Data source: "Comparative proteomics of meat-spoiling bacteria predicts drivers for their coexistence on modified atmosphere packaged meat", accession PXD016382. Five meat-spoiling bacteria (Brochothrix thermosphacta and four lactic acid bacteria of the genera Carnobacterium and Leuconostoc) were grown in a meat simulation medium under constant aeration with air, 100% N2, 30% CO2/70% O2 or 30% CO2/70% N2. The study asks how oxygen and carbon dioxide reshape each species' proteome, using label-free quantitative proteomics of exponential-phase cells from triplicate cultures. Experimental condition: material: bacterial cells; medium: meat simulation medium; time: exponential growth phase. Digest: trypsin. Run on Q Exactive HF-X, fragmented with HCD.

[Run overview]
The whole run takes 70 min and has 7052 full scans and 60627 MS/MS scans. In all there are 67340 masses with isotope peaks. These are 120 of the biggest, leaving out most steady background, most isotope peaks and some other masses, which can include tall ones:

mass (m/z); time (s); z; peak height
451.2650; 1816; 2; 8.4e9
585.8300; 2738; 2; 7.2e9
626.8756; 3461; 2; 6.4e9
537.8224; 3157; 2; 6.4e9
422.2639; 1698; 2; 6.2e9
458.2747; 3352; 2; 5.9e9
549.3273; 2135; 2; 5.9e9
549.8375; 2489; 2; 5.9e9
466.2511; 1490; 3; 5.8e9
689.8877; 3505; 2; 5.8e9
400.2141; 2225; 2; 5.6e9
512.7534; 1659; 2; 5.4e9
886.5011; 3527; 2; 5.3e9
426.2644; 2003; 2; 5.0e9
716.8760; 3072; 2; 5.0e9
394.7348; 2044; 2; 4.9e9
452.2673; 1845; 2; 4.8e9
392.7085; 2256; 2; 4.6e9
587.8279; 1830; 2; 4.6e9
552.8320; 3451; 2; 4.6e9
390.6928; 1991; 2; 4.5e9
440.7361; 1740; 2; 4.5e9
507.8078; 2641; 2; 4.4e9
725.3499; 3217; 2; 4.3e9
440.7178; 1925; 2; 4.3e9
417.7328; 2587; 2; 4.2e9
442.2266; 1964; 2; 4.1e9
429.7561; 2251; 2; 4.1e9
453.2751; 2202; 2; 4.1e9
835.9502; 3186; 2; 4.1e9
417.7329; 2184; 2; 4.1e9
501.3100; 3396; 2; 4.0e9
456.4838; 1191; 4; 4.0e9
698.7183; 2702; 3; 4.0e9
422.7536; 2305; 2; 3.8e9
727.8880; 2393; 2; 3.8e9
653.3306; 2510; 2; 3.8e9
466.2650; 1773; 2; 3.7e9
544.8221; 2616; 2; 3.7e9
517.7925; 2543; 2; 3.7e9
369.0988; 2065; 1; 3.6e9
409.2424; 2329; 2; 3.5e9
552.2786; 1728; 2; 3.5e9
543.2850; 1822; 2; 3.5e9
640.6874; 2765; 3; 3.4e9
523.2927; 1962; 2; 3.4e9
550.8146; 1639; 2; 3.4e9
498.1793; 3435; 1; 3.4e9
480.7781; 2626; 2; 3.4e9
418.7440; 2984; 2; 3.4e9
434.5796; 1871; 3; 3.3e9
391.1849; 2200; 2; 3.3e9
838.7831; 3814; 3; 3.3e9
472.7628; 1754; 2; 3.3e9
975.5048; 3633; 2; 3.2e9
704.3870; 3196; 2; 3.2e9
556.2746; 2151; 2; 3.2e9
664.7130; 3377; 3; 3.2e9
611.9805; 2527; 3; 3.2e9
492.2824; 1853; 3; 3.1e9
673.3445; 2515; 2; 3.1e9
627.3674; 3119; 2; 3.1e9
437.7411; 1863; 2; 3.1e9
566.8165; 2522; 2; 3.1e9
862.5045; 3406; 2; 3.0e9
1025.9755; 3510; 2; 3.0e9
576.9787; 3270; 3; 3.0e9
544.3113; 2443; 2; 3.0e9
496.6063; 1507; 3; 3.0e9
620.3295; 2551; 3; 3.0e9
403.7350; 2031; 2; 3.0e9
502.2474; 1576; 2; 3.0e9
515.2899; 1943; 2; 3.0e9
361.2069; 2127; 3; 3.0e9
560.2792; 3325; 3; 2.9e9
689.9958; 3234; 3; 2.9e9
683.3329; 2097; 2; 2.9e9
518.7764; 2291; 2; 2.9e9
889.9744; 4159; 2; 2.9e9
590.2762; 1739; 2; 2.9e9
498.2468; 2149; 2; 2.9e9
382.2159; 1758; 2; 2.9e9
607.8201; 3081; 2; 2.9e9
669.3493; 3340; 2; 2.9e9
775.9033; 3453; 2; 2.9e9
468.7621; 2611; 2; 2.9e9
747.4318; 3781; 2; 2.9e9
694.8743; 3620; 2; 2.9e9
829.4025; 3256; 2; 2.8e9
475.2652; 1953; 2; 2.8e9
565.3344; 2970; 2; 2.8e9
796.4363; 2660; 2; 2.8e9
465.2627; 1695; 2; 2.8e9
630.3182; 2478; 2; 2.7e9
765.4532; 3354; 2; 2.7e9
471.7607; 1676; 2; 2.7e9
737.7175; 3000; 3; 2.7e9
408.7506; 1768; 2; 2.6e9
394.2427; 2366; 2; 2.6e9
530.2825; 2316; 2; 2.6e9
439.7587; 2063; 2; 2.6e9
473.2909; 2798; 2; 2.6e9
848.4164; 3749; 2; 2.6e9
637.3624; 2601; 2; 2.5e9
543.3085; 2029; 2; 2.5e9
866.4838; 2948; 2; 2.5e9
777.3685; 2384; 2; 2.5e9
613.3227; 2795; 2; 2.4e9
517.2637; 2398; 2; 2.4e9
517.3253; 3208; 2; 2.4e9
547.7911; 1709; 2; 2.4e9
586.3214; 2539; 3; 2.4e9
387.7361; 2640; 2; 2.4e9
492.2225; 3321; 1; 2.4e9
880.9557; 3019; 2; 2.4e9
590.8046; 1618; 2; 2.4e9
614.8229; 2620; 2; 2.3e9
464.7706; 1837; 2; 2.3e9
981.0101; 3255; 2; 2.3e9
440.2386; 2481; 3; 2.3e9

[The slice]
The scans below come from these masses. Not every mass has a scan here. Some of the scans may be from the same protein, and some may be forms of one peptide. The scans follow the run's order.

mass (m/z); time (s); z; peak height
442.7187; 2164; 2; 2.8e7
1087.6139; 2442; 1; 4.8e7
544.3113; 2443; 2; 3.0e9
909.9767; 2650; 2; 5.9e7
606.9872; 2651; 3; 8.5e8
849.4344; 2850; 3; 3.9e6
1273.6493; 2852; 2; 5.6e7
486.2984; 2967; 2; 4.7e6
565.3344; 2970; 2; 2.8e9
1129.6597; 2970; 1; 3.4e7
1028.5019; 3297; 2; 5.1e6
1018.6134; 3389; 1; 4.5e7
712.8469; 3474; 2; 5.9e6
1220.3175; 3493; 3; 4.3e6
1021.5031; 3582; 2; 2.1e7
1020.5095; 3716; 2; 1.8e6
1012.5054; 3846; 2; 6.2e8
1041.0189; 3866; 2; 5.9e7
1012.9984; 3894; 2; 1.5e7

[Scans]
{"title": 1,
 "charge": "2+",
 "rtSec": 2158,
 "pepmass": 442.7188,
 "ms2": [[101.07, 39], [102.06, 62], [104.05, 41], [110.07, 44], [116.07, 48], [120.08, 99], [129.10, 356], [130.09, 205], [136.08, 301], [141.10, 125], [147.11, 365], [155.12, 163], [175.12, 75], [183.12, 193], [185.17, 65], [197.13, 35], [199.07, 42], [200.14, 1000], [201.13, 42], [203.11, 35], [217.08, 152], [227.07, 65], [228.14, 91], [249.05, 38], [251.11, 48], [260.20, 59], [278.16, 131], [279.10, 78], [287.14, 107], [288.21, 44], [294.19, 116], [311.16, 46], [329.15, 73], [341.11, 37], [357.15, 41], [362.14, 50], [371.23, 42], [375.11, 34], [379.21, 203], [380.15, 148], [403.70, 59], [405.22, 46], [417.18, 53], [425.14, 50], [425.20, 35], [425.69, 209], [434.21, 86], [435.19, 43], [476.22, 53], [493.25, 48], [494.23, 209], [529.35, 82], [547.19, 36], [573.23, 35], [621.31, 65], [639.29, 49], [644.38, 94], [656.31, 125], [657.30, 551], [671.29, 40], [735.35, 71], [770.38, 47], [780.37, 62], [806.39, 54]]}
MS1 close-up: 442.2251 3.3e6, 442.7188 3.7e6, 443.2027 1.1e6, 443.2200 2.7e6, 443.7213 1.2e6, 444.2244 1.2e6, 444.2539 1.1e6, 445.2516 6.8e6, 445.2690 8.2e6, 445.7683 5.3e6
Candidate: unknown

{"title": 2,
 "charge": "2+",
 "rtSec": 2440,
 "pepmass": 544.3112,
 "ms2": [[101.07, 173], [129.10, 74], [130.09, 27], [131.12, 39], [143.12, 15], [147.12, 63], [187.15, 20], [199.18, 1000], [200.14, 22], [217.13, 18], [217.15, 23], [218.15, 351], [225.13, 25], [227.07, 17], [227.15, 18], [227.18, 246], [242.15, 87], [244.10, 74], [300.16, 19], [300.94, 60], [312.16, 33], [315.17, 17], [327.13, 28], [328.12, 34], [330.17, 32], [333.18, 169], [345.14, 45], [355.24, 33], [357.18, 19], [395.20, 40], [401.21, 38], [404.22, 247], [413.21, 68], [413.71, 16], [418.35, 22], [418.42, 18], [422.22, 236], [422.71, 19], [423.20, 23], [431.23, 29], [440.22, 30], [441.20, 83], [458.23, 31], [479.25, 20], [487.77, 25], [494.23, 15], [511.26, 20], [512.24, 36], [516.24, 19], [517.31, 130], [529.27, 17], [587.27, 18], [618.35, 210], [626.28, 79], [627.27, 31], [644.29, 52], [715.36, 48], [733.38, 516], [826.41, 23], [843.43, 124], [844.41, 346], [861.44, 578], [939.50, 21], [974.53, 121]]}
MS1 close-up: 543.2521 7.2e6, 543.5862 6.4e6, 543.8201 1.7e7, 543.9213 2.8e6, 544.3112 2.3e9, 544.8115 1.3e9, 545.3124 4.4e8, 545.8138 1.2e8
Candidate: LLQDTLADAK (confidence 0.99)
Source protein: Phosphoglycerate kinase (pgk, A0AB35G0F9)
Interpreted peaks:
  147.12 y1 +K
  218.15 y2 +A
  333.18 y3 +D
  404.22 y4 +A
  517.31 y5 +L
  618.35 y6 +T
  733.38 y7 +D
  861.44 y8 +Q
  431.23 y8 2+
  974.53 y9 +L
  487.77 y9 2+
  227.18 b2 +LL
  355.24 b3 +Q
  129.10 y1-H2O
  130.09 y1-NH3
  200.14 y2-H2O
  315.17 y3-H2O
  843.43 y8-H2O
  844.41 y8-NH3
  422.22 y8-H2O 2+
  422.71 y8-NH3 2+
  479.25 y9-NH3 2+
  199.18 a2
  242.15 internal LQ
  244.10 internal QD
  300.16 internal LAD
  312.16 internal DTL-H2O
  327.13 internal QDT-H2O
  330.17 internal DTL
  345.14 internal QDT
  357.18 internal LQD
  401.21 internal DTLA
  458.23 internal LQDT
  101.07 imm Q

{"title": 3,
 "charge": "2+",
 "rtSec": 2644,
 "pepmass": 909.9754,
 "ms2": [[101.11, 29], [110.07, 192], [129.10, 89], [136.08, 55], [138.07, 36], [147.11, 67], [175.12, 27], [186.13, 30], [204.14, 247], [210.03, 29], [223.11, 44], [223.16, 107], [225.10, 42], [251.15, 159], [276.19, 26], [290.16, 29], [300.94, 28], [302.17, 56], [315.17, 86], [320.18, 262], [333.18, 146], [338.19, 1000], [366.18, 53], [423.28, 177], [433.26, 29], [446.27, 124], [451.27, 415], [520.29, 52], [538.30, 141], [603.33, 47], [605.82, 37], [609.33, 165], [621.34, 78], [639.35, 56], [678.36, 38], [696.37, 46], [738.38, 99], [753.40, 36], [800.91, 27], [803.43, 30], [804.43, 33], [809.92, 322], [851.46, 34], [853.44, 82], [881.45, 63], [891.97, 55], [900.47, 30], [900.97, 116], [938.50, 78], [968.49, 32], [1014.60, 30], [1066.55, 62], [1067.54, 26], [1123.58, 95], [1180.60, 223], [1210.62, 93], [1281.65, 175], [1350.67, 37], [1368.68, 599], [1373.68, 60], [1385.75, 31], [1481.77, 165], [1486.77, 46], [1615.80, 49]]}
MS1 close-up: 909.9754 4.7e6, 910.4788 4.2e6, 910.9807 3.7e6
Candidate: LSHISTGGGASLEYLEGK (confidence 0.99)
Source protein: Phosphoglycerate kinase (pgk, A0AB35G0F9)
Interpreted peaks:
  147.11 y1 +K
  204.14 y2 +G
  333.18 y3 +E
  446.27 y4 +L
  609.33 y5 +Y
  738.38 y6 +E
  851.46 y7 +L
  938.50 y8 +S
  1066.55 y10 +GA
  1123.58 y11 +G
  1180.60 y12 +G
  1281.65 y13 +T
  1368.68 y14 +S
  1481.77 y15 +I
  809.92 y16 2+ +H
  853.44 y17 2+ +S
  338.19 b3 +LSH
  451.27 b4 +I
  538.30 b5 +S
  639.35 b6 +T
  696.37 b7 +G
  753.40 b8 +G
  881.45 b10 +GA
  968.49 b11 +S
  1210.62 b13 +LE
  605.82 b13 2+
  1373.68 b14 +Y
  1486.77 b15 +L
  1615.80 b16 +E
  129.10 y1-H2O
  186.13 y2-H2O
  315.17 y3-H2O
  1350.67 y14-H2O
  800.91 y16-H2O 2+
  320.18 b3-H2O
  433.26 b4-H2O
  520.29 b5-H2O
  621.34 b6-H2O
  678.36 b7-H2O
  423.28 a4
  900.97 p-H2O 2+
  223.16 internal HI-CO
  225.10 internal SH
  251.15 internal HI
  110.07 imm H
  136.08 imm Y

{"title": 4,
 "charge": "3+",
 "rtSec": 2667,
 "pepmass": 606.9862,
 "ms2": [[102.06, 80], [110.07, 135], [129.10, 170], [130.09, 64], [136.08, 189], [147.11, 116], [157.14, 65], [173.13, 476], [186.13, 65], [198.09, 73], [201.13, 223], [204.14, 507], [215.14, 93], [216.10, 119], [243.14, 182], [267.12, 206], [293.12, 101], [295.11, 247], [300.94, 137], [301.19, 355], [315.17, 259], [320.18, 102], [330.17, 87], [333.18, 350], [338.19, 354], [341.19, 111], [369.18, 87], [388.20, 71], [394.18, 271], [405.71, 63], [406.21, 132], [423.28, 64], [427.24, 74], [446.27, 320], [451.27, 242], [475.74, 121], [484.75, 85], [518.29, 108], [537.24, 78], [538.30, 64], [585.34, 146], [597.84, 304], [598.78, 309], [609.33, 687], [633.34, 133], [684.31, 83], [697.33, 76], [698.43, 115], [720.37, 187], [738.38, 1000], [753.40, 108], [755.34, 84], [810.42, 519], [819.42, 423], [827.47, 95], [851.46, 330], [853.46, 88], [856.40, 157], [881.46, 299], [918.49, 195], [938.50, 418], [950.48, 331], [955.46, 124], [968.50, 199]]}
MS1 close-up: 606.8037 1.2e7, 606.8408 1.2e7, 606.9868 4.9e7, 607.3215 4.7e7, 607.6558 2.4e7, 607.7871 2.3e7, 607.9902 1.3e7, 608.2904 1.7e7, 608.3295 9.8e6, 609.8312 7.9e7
Same neutral mass as scan 3, in a different charge state and at about the same time. Shared peaks include that scan's y1, y2, y3, y4, y5, y6, y7 and y8.
Candidate: LSHISTGGGASLEYLEGK (confidence 0.99)
Source protein: Phosphoglycerate kinase (pgk, A0AB35G0F9)
Interpreted peaks:
  147.11 y1 +K
  204.14 y2 +G
  333.18 y3 +E
  446.27 y4 +L
  609.33 y5 +Y
  738.38 y6 +E
  851.46 y7 +L
  938.50 y8 +S
  201.13 b2 +LS
  338.19 b3 +H
  451.27 b4 +I
  753.40 b8
  810.42 b9 +G
  405.71 b9 2+
  881.46 b10 +A
  968.50 b11 +S
  484.75 b11 2+
  129.10 y1-H2O
  130.09 y1-NH3
  186.13 y2-H2O
  315.17 y3-H2O
  720.37 y6-H2O
  950.48 b11-H2O
  475.74 b11-H2O 2+
  173.13 a2
  423.28 a4
  853.46 a10
  198.09 internal TGG-H2O
  215.14 internal LE-CO
  216.10 internal TGG
  243.14 internal LE
  293.12 internal EY
  330.17 internal SLE
  406.21 internal LEY
  102.06 imm E
  110.07 imm H
  136.08 imm Y

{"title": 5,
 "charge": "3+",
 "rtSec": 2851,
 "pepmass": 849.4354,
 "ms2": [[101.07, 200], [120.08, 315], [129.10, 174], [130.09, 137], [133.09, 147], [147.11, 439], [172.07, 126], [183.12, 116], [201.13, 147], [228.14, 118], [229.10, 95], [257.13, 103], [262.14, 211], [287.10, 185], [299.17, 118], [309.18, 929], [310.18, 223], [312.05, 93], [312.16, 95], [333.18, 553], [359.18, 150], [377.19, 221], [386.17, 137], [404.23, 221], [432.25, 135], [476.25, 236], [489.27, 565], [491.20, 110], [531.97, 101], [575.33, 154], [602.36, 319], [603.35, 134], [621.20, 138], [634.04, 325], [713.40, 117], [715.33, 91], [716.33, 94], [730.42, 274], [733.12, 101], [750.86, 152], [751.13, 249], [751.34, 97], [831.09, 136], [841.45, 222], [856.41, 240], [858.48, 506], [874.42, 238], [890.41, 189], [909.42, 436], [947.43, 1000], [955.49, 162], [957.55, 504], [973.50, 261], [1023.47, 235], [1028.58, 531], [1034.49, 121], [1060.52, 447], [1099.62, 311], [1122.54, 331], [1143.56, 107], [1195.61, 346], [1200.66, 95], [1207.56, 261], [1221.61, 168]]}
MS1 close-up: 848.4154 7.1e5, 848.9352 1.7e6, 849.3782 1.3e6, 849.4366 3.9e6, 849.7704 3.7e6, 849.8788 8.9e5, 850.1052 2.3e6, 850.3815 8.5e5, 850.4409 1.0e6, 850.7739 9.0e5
Candidate: VTEN[+0.9840]GGTTIVGGGDSTAAVQQLGVADK (confidence 0.90)
Source protein: Phosphoglycerate kinase (pgk, A0AB35G0F9)
Interpreted peaks:
  147.11 y1 +K
  262.14 y2 +D
  333.18 y3 +A
  432.25 y4 +V
  489.27 y5 +G
  602.36 y6 +L
  730.42 y7 +Q
  858.48 y8 +Q
  957.55 y9 +V
  1028.58 y10 +A
  1099.62 y11 +A
  1200.66 y12 +T
  201.13 b2 +VT
  874.42 b9
  973.50 b10 +V
  129.10 y1-H2O
  130.09 y1-NH3
  713.40 y7-NH3
  841.45 y8-NH3
  183.12 b2-H2O
  312.16 b3-H2O
  856.41 b9-H2O
  955.49 b10-H2O
  172.07 internal GGG
  228.14 internal GVA
  287.10 internal GGGD
  299.17 internal AVQ
  101.07 imm Q

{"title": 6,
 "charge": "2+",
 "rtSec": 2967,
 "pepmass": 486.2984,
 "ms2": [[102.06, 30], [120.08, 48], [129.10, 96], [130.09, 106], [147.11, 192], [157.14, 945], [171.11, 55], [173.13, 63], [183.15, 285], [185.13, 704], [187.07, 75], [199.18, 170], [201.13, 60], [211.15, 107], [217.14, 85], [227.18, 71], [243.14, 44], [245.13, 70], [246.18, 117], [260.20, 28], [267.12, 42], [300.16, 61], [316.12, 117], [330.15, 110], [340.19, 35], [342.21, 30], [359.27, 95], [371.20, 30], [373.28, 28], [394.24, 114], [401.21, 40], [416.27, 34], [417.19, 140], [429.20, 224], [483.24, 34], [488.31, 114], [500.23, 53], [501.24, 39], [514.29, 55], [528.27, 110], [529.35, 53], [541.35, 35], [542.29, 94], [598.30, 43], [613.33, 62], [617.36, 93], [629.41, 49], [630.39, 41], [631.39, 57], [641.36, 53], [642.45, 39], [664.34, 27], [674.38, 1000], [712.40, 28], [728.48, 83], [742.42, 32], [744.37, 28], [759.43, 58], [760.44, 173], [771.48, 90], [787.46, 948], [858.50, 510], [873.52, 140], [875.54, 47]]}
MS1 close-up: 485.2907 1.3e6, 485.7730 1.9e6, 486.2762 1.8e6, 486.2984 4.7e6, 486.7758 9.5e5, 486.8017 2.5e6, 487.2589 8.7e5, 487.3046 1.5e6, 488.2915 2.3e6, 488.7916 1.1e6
Candidate: LAIGEELVK (confidence 0.99)
Source protein: Phosphoglycerate kinase (pgk, A0AB35G0F9)
Interpreted peaks:
  147.11 y1 +K
  246.18 y2 +V
  359.27 y3 +L
  488.31 y4 +E
  617.36 y5 +E
  674.38 y6 +G
  787.46 y7 +I
  394.24 y7 2+
  858.50 y8 +A
  185.13 b2 +LA
  613.33 b6
  129.10 y1-H2O
  130.09 y1-NH3
  157.14 a2
  171.11 internal IG
  187.07 internal GE
  243.14 internal EL
  300.16 internal IGE
  316.12 internal GEE
  342.21 internal ELV
  371.20 internal AIGE
  429.20 internal IGEE
  102.06 imm E

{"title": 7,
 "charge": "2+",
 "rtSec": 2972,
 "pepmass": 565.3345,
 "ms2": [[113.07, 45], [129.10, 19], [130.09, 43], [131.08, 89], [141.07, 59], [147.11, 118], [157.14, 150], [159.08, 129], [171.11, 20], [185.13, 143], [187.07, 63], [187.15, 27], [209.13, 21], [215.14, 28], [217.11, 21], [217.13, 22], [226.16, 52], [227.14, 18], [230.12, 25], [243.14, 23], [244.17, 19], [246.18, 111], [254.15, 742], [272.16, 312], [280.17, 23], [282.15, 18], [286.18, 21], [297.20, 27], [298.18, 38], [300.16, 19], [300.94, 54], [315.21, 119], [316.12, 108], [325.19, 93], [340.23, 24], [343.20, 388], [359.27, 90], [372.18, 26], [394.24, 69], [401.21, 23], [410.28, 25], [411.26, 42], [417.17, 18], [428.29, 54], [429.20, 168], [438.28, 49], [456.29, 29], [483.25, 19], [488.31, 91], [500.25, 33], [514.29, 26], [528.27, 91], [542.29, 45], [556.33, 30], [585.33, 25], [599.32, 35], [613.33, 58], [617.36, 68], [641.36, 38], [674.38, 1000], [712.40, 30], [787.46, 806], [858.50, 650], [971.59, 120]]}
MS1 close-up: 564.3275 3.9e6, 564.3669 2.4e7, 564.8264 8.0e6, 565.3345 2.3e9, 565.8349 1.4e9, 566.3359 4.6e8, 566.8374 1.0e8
Compared with scan 6, this peptide measures about 158.07 Da heavier. Shared peaks include scan 6's y2, y3, y4, y5, y6, y7, y7 2+ and y8. Shifted by that mass: that scan's b2 to 343.20 (b4 here).
Candidate: GTLAIGEELVK (confidence 0.99)
Source protein: Phosphoglycerate kinase (pgk, A0AB35G0F9)
Interpreted peaks:
  147.11 y1 +K
  246.18 y2 +V
  359.27 y3 +L
  488.31 y4 +E
  617.36 y5 +E
  674.38 y6 +G
  787.46 y7 +I
  394.24 y7 2+
  858.50 y8 +A
  971.59 y9 +L
  159.08 b2 +GT
  272.16 b3 +L
  343.20 b4 +A
  456.29 b5 +I
  129.10 y1-H2O
  130.09 y1-NH3
  141.07 b2-H2O
  254.15 b3-H2O
  325.19 b4-H2O
  438.28 b5-H2O
  131.08 a2
  244.17 a3
  315.21 a4
  428.29 a5
  556.33 p-H2O 2+
  157.14 internal LA-CO
  171.11 internal IG
  185.13 internal LA
  187.07 internal GE
  187.15 internal TL-CO
  215.14 internal TL
  243.14 internal EL
  282.15 internal IGE-H2O
  286.18 internal TLA
  300.16 internal IGE
  316.12 internal GEE
  372.18 internal EEL
  429.20 internal IGEE

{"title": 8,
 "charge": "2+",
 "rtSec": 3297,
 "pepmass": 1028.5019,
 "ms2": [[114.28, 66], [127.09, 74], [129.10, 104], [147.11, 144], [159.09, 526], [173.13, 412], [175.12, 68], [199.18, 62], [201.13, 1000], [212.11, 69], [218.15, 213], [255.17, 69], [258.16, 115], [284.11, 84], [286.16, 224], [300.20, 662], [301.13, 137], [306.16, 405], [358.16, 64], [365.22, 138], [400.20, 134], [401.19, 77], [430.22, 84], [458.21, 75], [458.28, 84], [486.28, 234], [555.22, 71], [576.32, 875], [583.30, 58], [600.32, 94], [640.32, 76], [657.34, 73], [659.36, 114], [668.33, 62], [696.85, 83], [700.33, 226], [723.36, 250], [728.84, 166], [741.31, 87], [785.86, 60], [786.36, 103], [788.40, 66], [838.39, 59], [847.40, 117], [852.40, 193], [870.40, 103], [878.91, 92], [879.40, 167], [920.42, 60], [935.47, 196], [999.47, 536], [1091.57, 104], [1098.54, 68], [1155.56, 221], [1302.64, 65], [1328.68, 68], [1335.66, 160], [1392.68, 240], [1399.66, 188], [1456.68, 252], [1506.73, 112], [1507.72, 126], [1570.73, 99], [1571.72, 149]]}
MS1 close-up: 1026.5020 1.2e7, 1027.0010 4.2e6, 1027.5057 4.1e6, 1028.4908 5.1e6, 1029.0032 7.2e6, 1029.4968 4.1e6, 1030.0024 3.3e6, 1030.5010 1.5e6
Candidate: TVVWNGPM[+15.9949]GVFEM[+15.9949]PNFAK (confidence 0.99)
Source protein: Phosphoglycerate kinase (pgk, A0AB35G0F9)
Interpreted peaks:
  147.11 y1 +K
  218.15 y2 +A
  365.22 y3 +F
  576.32 y5 +PN
  723.36 y6 +M[+15.9949]
  852.40 y7 +E
  999.47 y8 +F
  1098.54 y9 +V
  1155.56 y10 +G
  1399.66 y12 +PM[+15.9949]
  700.33 y12 2+
  1456.68 y13 +G
  728.84 y13 2+
  1570.73 y14 +N
  785.86 y14 2+
  878.91 y15 2+ +W
  201.13 b2 +TV
  300.20 b3 +V
  486.28 b4 +W
  600.32 b5 +N
  657.34 b6 +G
  129.10 y1-H2O
  659.36 y6-CH4SO
  788.40 y7-CH4SO
  935.47 y8-CH4SO
  1091.57 y10-CH4SO
  1335.66 y12-CH4SO
  668.33 y12-CH4SO 2+
  1392.68 y13-CH4SO
  696.85 y13-CH4SO 2+
  1506.73 y14-CH4SO
  870.40 y15-NH3 2+
  583.30 b5-NH3
  640.32 b6-NH3
  173.13 a2
  458.28 a4
  212.11 internal PN
  258.16 internal VW-CO
  286.16 internal VW
  301.13 internal WN
  358.16 internal WNG
  400.20 internal VWN
  430.22 internal PNFA
  159.09 imm W
  786.36 y14 2+ isotope
  879.40 y15 2+ isotope
  1507.72 y14-CH4SO isotope
  1571.72 y14 isotope

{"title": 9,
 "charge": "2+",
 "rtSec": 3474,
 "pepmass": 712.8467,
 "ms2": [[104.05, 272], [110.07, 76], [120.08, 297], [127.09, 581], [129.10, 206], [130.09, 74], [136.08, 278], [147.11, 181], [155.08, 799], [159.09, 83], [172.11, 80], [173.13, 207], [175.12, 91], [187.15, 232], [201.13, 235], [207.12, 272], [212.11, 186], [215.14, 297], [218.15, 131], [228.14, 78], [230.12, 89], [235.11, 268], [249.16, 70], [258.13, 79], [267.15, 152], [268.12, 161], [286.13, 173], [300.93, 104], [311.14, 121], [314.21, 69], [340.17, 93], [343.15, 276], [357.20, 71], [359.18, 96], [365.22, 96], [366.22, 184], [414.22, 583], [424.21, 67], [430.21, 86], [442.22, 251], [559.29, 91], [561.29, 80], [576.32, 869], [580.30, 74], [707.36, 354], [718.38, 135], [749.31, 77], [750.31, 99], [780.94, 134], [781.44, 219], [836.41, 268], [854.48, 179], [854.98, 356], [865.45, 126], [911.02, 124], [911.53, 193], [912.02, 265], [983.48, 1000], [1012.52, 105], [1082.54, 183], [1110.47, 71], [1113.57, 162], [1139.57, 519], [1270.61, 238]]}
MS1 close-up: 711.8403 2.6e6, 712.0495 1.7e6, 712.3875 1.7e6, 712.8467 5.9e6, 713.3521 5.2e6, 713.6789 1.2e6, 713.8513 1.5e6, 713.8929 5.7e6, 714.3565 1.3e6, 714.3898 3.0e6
Against scan 8, this peptide measures about 631.31 Da lighter. Recurring here: scan 8's y1, y2, y3 and y5.
Candidate: GPMGVFEMPNFAK (confidence 0.99)
Source protein: Phosphoglycerate kinase (pgk, A0AB35G0F9)
Interpreted peaks:
  147.11 y1 +K
  218.15 y2 +A
  365.22 y3 +F
  576.32 y5 +PN
  707.36 y6 +M
  836.41 y7 +E
  983.48 y8 +F
  1082.54 y9 +V
  1139.57 y10 +G
  1270.61 y11 +M
  155.08 b2 +GP
  286.13 b3 +M
  343.15 b4 +G
  442.22 b5 +V
  129.10 y1-H2O
  130.09 y1-NH3
  201.13 y2-NH3
  559.29 y5-NH3
  561.29 y10-H2O 2+
  268.12 b3-H2O
  424.21 b5-H2O
  127.09 a2
  258.13 a3
  414.22 a5
  212.11 internal PN
  359.18 internal PNF
  430.21 internal PNFA
  104.05 imm M
  120.08 imm F

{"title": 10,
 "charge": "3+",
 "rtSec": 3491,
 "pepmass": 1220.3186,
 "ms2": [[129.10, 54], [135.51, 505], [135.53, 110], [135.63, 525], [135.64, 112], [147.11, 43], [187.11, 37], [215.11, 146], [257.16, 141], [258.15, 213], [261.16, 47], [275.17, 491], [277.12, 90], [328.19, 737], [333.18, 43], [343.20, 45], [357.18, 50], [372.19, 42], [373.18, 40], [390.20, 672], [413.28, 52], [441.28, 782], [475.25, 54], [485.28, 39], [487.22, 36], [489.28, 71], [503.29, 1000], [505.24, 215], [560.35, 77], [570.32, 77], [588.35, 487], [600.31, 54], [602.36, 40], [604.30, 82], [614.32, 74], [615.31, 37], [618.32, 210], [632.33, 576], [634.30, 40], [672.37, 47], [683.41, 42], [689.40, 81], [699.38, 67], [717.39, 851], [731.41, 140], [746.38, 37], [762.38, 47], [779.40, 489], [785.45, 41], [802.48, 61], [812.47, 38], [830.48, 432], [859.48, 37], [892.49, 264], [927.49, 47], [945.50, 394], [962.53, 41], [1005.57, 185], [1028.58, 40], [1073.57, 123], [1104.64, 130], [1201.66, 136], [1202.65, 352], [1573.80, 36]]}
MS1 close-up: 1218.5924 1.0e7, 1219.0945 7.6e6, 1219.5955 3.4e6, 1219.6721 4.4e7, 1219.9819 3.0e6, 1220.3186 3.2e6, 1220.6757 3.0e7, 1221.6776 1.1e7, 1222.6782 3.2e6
Candidate: GTLAIGEELVKVTENGGTTIVGGGDSTAAVQQ[+0.9840]LGVADK picked at isotope +2 (confidence 0.35); or GTLAIGEELVKVTEN[+0.9840]GGTTIVGGGDSTAAVQQLGVADK picked at isotope +2 (confidence 0.10)
Source protein: Phosphoglycerate kinase (pgk, A0AB35G0F9), if the peptide is right
Interpreted peaks under the best match:
  147.11 y1 +K
  333.18 y3 +AD
  489.28 y5 +GV
  602.36 y6 +L
  731.41 y7 +Q[+0.9840]
  859.48 y8 +Q
  1201.66 y12
  343.20 b4
  129.10 y1-H2O
  927.49 b19-NH3 2+

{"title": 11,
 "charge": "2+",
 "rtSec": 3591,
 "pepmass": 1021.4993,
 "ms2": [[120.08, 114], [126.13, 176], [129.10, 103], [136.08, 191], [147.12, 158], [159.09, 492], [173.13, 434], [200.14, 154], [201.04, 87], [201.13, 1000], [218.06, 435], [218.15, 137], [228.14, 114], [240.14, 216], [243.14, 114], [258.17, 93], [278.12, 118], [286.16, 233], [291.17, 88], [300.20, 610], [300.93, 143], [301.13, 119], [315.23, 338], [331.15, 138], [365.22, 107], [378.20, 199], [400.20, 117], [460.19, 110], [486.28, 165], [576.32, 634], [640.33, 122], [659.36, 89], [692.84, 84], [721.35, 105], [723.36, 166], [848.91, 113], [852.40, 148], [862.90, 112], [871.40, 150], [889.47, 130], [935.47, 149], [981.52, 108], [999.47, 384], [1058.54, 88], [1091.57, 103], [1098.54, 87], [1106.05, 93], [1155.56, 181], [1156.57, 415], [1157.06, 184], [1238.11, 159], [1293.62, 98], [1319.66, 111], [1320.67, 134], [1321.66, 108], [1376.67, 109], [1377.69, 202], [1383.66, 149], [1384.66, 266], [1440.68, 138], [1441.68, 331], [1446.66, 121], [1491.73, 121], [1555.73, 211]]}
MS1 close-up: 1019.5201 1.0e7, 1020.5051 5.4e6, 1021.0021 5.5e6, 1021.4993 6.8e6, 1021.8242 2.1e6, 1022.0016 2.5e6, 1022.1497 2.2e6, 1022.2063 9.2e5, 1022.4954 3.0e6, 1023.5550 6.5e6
Candidate: TVVWN[+0.9840]GPMGVFEM[+15.9949]PNFAK picked at isotope +1 (confidence 0.90)
Source protein: Phosphoglycerate kinase (pgk, A0AB35G0F9)
Interpreted peaks:
  147.12 y1 +K
  218.15 y2 +A
  365.22 y3 +F
  576.32 y5 +PN
  723.36 y6 +M[+15.9949]
  852.40 y7 +E
  999.47 y8 +F
  1098.54 y9 +V
  1155.56 y10 +G
  1383.66 y12 +PM
  1440.68 y13 +G
  871.40 y15 2+ +WN[+0.9840]
  201.13 b2 +TV
  300.20 b3 +V
  486.28 b4 +W
  129.10 y1-H2O
  200.14 y2-H2O
  659.36 y6-CH4SO
  935.47 y8-CH4SO
  1091.57 y10-CH4SO
  1319.66 y12-CH4SO
  173.13 a2
  286.16 internal VW
  120.08 imm F
  159.09 imm W
  1156.57 y10 isotope
  1384.66 y12 isotope
  1441.68 y13 isotope

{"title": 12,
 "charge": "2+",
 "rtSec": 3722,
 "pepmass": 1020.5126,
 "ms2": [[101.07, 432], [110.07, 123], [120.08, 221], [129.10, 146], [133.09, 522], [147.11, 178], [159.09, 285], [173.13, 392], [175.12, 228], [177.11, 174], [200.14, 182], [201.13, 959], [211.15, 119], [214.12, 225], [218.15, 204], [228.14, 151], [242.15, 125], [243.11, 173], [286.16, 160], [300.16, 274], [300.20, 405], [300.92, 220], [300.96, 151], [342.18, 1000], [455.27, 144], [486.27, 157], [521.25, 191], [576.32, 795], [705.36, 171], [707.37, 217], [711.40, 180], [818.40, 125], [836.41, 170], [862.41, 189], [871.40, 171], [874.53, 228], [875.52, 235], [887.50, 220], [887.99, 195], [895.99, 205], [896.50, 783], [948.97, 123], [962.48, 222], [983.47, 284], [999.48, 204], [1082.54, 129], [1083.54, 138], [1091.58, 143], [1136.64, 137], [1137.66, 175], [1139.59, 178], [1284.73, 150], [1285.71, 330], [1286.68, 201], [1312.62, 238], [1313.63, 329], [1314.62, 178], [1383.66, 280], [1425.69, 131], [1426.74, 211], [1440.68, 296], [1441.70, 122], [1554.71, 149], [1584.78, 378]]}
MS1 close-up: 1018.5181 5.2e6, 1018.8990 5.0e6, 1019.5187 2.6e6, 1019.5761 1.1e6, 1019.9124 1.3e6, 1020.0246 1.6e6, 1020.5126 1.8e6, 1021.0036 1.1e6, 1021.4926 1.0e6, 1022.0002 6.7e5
Relative to scan 8, this peptide measures about 15.98 Da lighter. Shared peaks include scan 8's b2, b3, b4, y1, y2 and y5. Moved by the same mass: scan 8's y6 to 707.37, y7 to 836.41, y8 to 983.47, y9 to 1082.54, y10 to 1139.59.
Candidate: TVVWNGPM[+15.9949]GVFEMPNFAK (confidence 0.90)
Source protein: Phosphoglycerate kinase (pgk, A0AB35G0F9)
Interpreted peaks:
  147.11 y1 +K
  218.15 y2 +A
  576.32 y5 +PNF
  707.37 y6 +M
  836.41 y7 +E
  983.47 y8 +F
  1082.54 y9 +V
  1139.59 y10 +G
  1383.66 y12 +PM[+15.9949]
  1440.68 y13 +G
  1554.71 y14 +N
  201.13 b2 +TV
  300.20 b3 +V
  486.27 b4 +W
  129.10 y1-H2O
  200.14 y2-H2O
  818.40 y7-H2O
  862.41 y15-NH3 2+
  173.13 a2
  120.08 imm F
  159.09 imm W
  1083.54 y9 isotope

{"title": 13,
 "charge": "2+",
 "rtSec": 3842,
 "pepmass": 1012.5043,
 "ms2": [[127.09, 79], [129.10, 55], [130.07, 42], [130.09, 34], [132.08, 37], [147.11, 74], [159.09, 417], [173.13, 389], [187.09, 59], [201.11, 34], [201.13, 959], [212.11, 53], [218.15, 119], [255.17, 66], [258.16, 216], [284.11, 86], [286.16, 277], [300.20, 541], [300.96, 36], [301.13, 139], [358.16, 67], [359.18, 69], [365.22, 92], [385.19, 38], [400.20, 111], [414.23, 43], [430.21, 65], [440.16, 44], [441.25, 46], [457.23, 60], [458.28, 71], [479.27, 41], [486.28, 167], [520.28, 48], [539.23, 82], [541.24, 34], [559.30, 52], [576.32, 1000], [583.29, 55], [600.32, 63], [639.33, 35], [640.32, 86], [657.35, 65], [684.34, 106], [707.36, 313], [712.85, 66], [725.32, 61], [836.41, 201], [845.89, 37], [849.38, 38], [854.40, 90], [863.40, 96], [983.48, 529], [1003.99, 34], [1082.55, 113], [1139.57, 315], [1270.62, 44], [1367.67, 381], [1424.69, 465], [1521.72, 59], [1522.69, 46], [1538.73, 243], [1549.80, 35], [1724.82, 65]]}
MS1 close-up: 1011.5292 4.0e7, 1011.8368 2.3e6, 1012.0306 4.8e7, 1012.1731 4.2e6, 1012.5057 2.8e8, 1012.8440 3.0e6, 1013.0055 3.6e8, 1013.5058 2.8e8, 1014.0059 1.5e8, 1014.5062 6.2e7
Compared with scan 12, the neutral mass is about 16.02 Da lighter. The peaks in common include scan 12's y1, y2, y5, y6, y7, y8, y9 and y10. Moved by the same mass: that scan's y12 to 1367.67, y13 to 1424.69.
Candidate: TVVWNGPMGVFEMPNFAK (confidence 0.99)
Source protein: Phosphoglycerate kinase (pgk, A0AB35G0F9)
Interpreted peaks:
  147.11 y1 +K
  218.15 y2 +A
  365.22 y3 +F
  479.27 y4 +N
  576.32 y5 +P
  707.36 y6 +M
  836.41 y7 +E
  983.48 y8 +F
  1082.55 y9 +V
  1139.57 y10 +G
  1270.62 y11 +M
  1367.67 y12 +P
  684.34 y12 2+
  1424.69 y13 +G
  712.85 y13 2+
  1538.73 y14 +N
  1724.82 y15 +W
  201.13 b2 +TV
  300.20 b3 +V
  486.28 b4 +W
  600.32 b5 +N
  657.35 b6 +G
  129.10 y1-H2O
  130.09 y1-NH3
  559.30 y5-NH3
  854.40 y15-NH3 2+
  583.29 b5-NH3
  639.33 b6-H2O
  640.32 b6-NH3
  173.13 a2
  458.28 a4
  1003.99 p-NH3 2+
  212.11 internal PN
  258.16 internal VW-CO
  286.16 internal VW
  301.13 internal WN
  358.16 internal WNG
  359.18 internal PNF
  400.20 internal VWN
  430.21 internal PNFA
  457.23 internal VWNG
  159.09 imm W

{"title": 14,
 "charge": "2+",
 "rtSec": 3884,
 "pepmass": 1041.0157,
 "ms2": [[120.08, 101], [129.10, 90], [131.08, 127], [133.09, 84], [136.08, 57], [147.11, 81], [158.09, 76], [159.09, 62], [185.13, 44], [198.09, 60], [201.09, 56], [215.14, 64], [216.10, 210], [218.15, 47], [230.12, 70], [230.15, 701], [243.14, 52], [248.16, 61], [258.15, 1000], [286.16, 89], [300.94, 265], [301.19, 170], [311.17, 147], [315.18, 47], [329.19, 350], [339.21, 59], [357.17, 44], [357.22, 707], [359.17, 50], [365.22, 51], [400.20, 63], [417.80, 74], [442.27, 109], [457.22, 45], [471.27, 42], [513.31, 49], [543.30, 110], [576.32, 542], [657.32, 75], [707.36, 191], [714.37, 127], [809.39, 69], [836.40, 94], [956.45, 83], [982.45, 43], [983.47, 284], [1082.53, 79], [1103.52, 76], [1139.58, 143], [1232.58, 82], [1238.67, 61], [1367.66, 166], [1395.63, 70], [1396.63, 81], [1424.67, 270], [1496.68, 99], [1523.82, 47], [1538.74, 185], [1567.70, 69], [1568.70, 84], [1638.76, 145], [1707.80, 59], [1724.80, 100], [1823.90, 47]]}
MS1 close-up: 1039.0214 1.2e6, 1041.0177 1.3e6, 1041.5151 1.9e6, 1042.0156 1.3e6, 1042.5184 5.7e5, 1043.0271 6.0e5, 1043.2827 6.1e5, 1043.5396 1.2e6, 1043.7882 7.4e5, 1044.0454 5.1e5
Against scan 13, this peptide measures about 57.02 Da heavier. Shared peaks include that scan's y7, y8, y9, y10, y12, y13, y14 and y15. Moved by the same mass: that scan's b2 to 258.15, b3 to 357.22, b4 to 543.30, b6 to 714.37.
Candidate: [+57.0215]-TVVWNGPMGVFEMPNFAK (confidence 0.65)
Source protein: Phosphoglycerate kinase (pgk, A0AB35G0F9), if the peptide is right
Interpreted peaks:
  147.11 y1 +K
  218.15 y2 +A
  365.22 y3 +F
  576.32 y5 +PN
  707.36 y6 +M
  836.40 y7 +E
  983.47 y8 +F
  1082.53 y9 +V
  1139.58 y10 +G
  1367.66 y12 +PM
  1424.67 y13 +G
  1538.74 y14 +N
  1724.80 y15 +W
  1823.90 y16 +V
  258.15 b2 +[+57.0215]-TV
  357.22 b3 +V
  543.30 b4 +W
  657.32 b5 +N
  714.37 b6 +G
  129.10 y1-H2O
  1707.80 y15-NH3
  339.21 b3-H2O
  982.45 b9-NH3
  131.08 a1
  230.15 a2
  286.16 internal VW
  359.17 internal PNF
  400.20 internal VWN
  457.22 internal VWNG
  120.08 imm F
  159.09 imm W

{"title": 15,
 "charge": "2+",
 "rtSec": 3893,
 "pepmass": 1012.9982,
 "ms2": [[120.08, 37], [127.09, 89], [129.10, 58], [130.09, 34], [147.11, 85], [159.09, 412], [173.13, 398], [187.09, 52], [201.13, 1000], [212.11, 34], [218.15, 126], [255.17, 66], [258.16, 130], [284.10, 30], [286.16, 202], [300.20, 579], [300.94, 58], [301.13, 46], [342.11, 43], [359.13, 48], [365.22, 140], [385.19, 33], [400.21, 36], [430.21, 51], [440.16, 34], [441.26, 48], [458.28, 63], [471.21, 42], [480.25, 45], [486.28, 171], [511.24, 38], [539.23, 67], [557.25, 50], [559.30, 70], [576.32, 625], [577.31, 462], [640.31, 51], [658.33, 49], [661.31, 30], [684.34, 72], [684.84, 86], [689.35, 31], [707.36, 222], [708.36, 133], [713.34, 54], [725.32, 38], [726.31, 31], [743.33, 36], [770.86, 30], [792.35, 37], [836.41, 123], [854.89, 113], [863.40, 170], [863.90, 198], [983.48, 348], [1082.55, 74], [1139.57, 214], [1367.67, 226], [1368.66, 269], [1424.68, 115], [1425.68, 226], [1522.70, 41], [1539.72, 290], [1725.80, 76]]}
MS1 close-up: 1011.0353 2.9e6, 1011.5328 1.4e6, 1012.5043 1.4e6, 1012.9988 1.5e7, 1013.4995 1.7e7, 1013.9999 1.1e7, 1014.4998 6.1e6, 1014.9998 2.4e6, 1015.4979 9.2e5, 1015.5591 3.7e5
Relative to scan 13, this peptide measures about 0.99 Da heavier. Recurring here: scan 13's y6, y7, y8, y9, y10, y12, y12 2+ and y13. Shifted by that mass: scan 13's b6 to 658.33, y14 to 1539.72, y15 to 1725.80.
Candidate: TVVWN[+0.9840]GPMGVFEMPNFAK (confidence 0.90)
Source protein: Phosphoglycerate kinase (pgk, A0AB35G0F9)
Interpreted peaks:
  147.11 y1 +K
  218.15 y2 +A
  365.22 y3 +F
  576.32 y5 +PN
  707.36 y6 +M
  836.41 y7 +E
  983.48 y8 +F
  1082.55 y9 +V
  1139.57 y10 +G
  1367.67 y12 +PM
  684.34 y12 2+
  1424.68 y13 +G
  1539.72 y14 +N[+0.9840]
  1725.80 y15 +W
  863.40 y15 2+
  201.13 b2 +TV
  300.20 b3 +V
  486.28 b4 +W
  658.33 b6 +N[+0.9840]G
  129.10 y1-H2O
  130.09 y1-NH3
  1522.70 y14-NH3
  854.89 y15-NH3 2+
  640.31 b6-H2O
  173.13 a2
  458.28 a4
  212.11 internal PN
  258.16 internal VW-CO
  286.16 internal VW
  430.21 internal PNFA
  661.31 internal PMGVFE
  120.08 imm F
  159.09 imm W
  684.84 y12 2+ isotope
  863.90 y15 2+ isotope
  1368.66 y12 isotope

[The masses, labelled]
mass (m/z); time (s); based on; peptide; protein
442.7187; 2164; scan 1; unassigned; -
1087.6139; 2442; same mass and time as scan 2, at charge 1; LLQDTLADAK; pgk
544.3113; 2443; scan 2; LLQDTLADAK; pgk
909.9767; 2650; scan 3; LSHISTGGGASLEYLEGK; pgk
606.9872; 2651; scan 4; LSHISTGGGASLEYLEGK; pgk
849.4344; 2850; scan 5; VTEN[+0.9840]GGTTIVGGGDSTAAVQQLGVADK; pgk
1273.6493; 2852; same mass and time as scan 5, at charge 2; VTEN[+0.9840]GGTTIVGGGDSTAAVQQLGVADK; pgk
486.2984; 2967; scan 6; LAIGEELVK; pgk
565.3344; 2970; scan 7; GTLAIGEELVK; pgk
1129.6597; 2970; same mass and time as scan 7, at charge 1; GTLAIGEELVK; pgk
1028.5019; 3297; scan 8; TVVWNGPM[+15.9949]GVFEM[+15.9949]PNFAK; pgk
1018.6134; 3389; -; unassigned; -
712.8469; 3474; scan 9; GPMGVFEMPNFAK; pgk
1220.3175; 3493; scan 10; GTLAIGEELVKVTENGGTTIVGGGDSTAAVQQ[+0.9840]LGVADK picked at isotope +2 (only a guess); pgk, if the peptide is right
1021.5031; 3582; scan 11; TVVWN[+0.9840]GPMGVFEM[+15.9949]PNFAK picked at isotope +1; pgk
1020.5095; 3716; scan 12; TVVWNGPM[+15.9949]GVFEMPNFAK; pgk
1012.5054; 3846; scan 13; TVVWNGPMGVFEMPNFAK; pgk
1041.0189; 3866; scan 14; [+57.0215]-TVVWNGPMGVFEMPNFAK (uncertain); pgk, if the peptide is right
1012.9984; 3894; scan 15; TVVWN[+0.9840]GPMGVFEMPNFAK; pgk

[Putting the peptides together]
- Scans 2, 3, 4, 5, 6, 7, 8, 9, 11, 12, 13 and 15: 7 peptides of Phosphoglycerate kinase (pgk, A0AB35G0F9). These scans cover residues 311-394 of its 405 residues. Scans 10 and 14 may belong here too.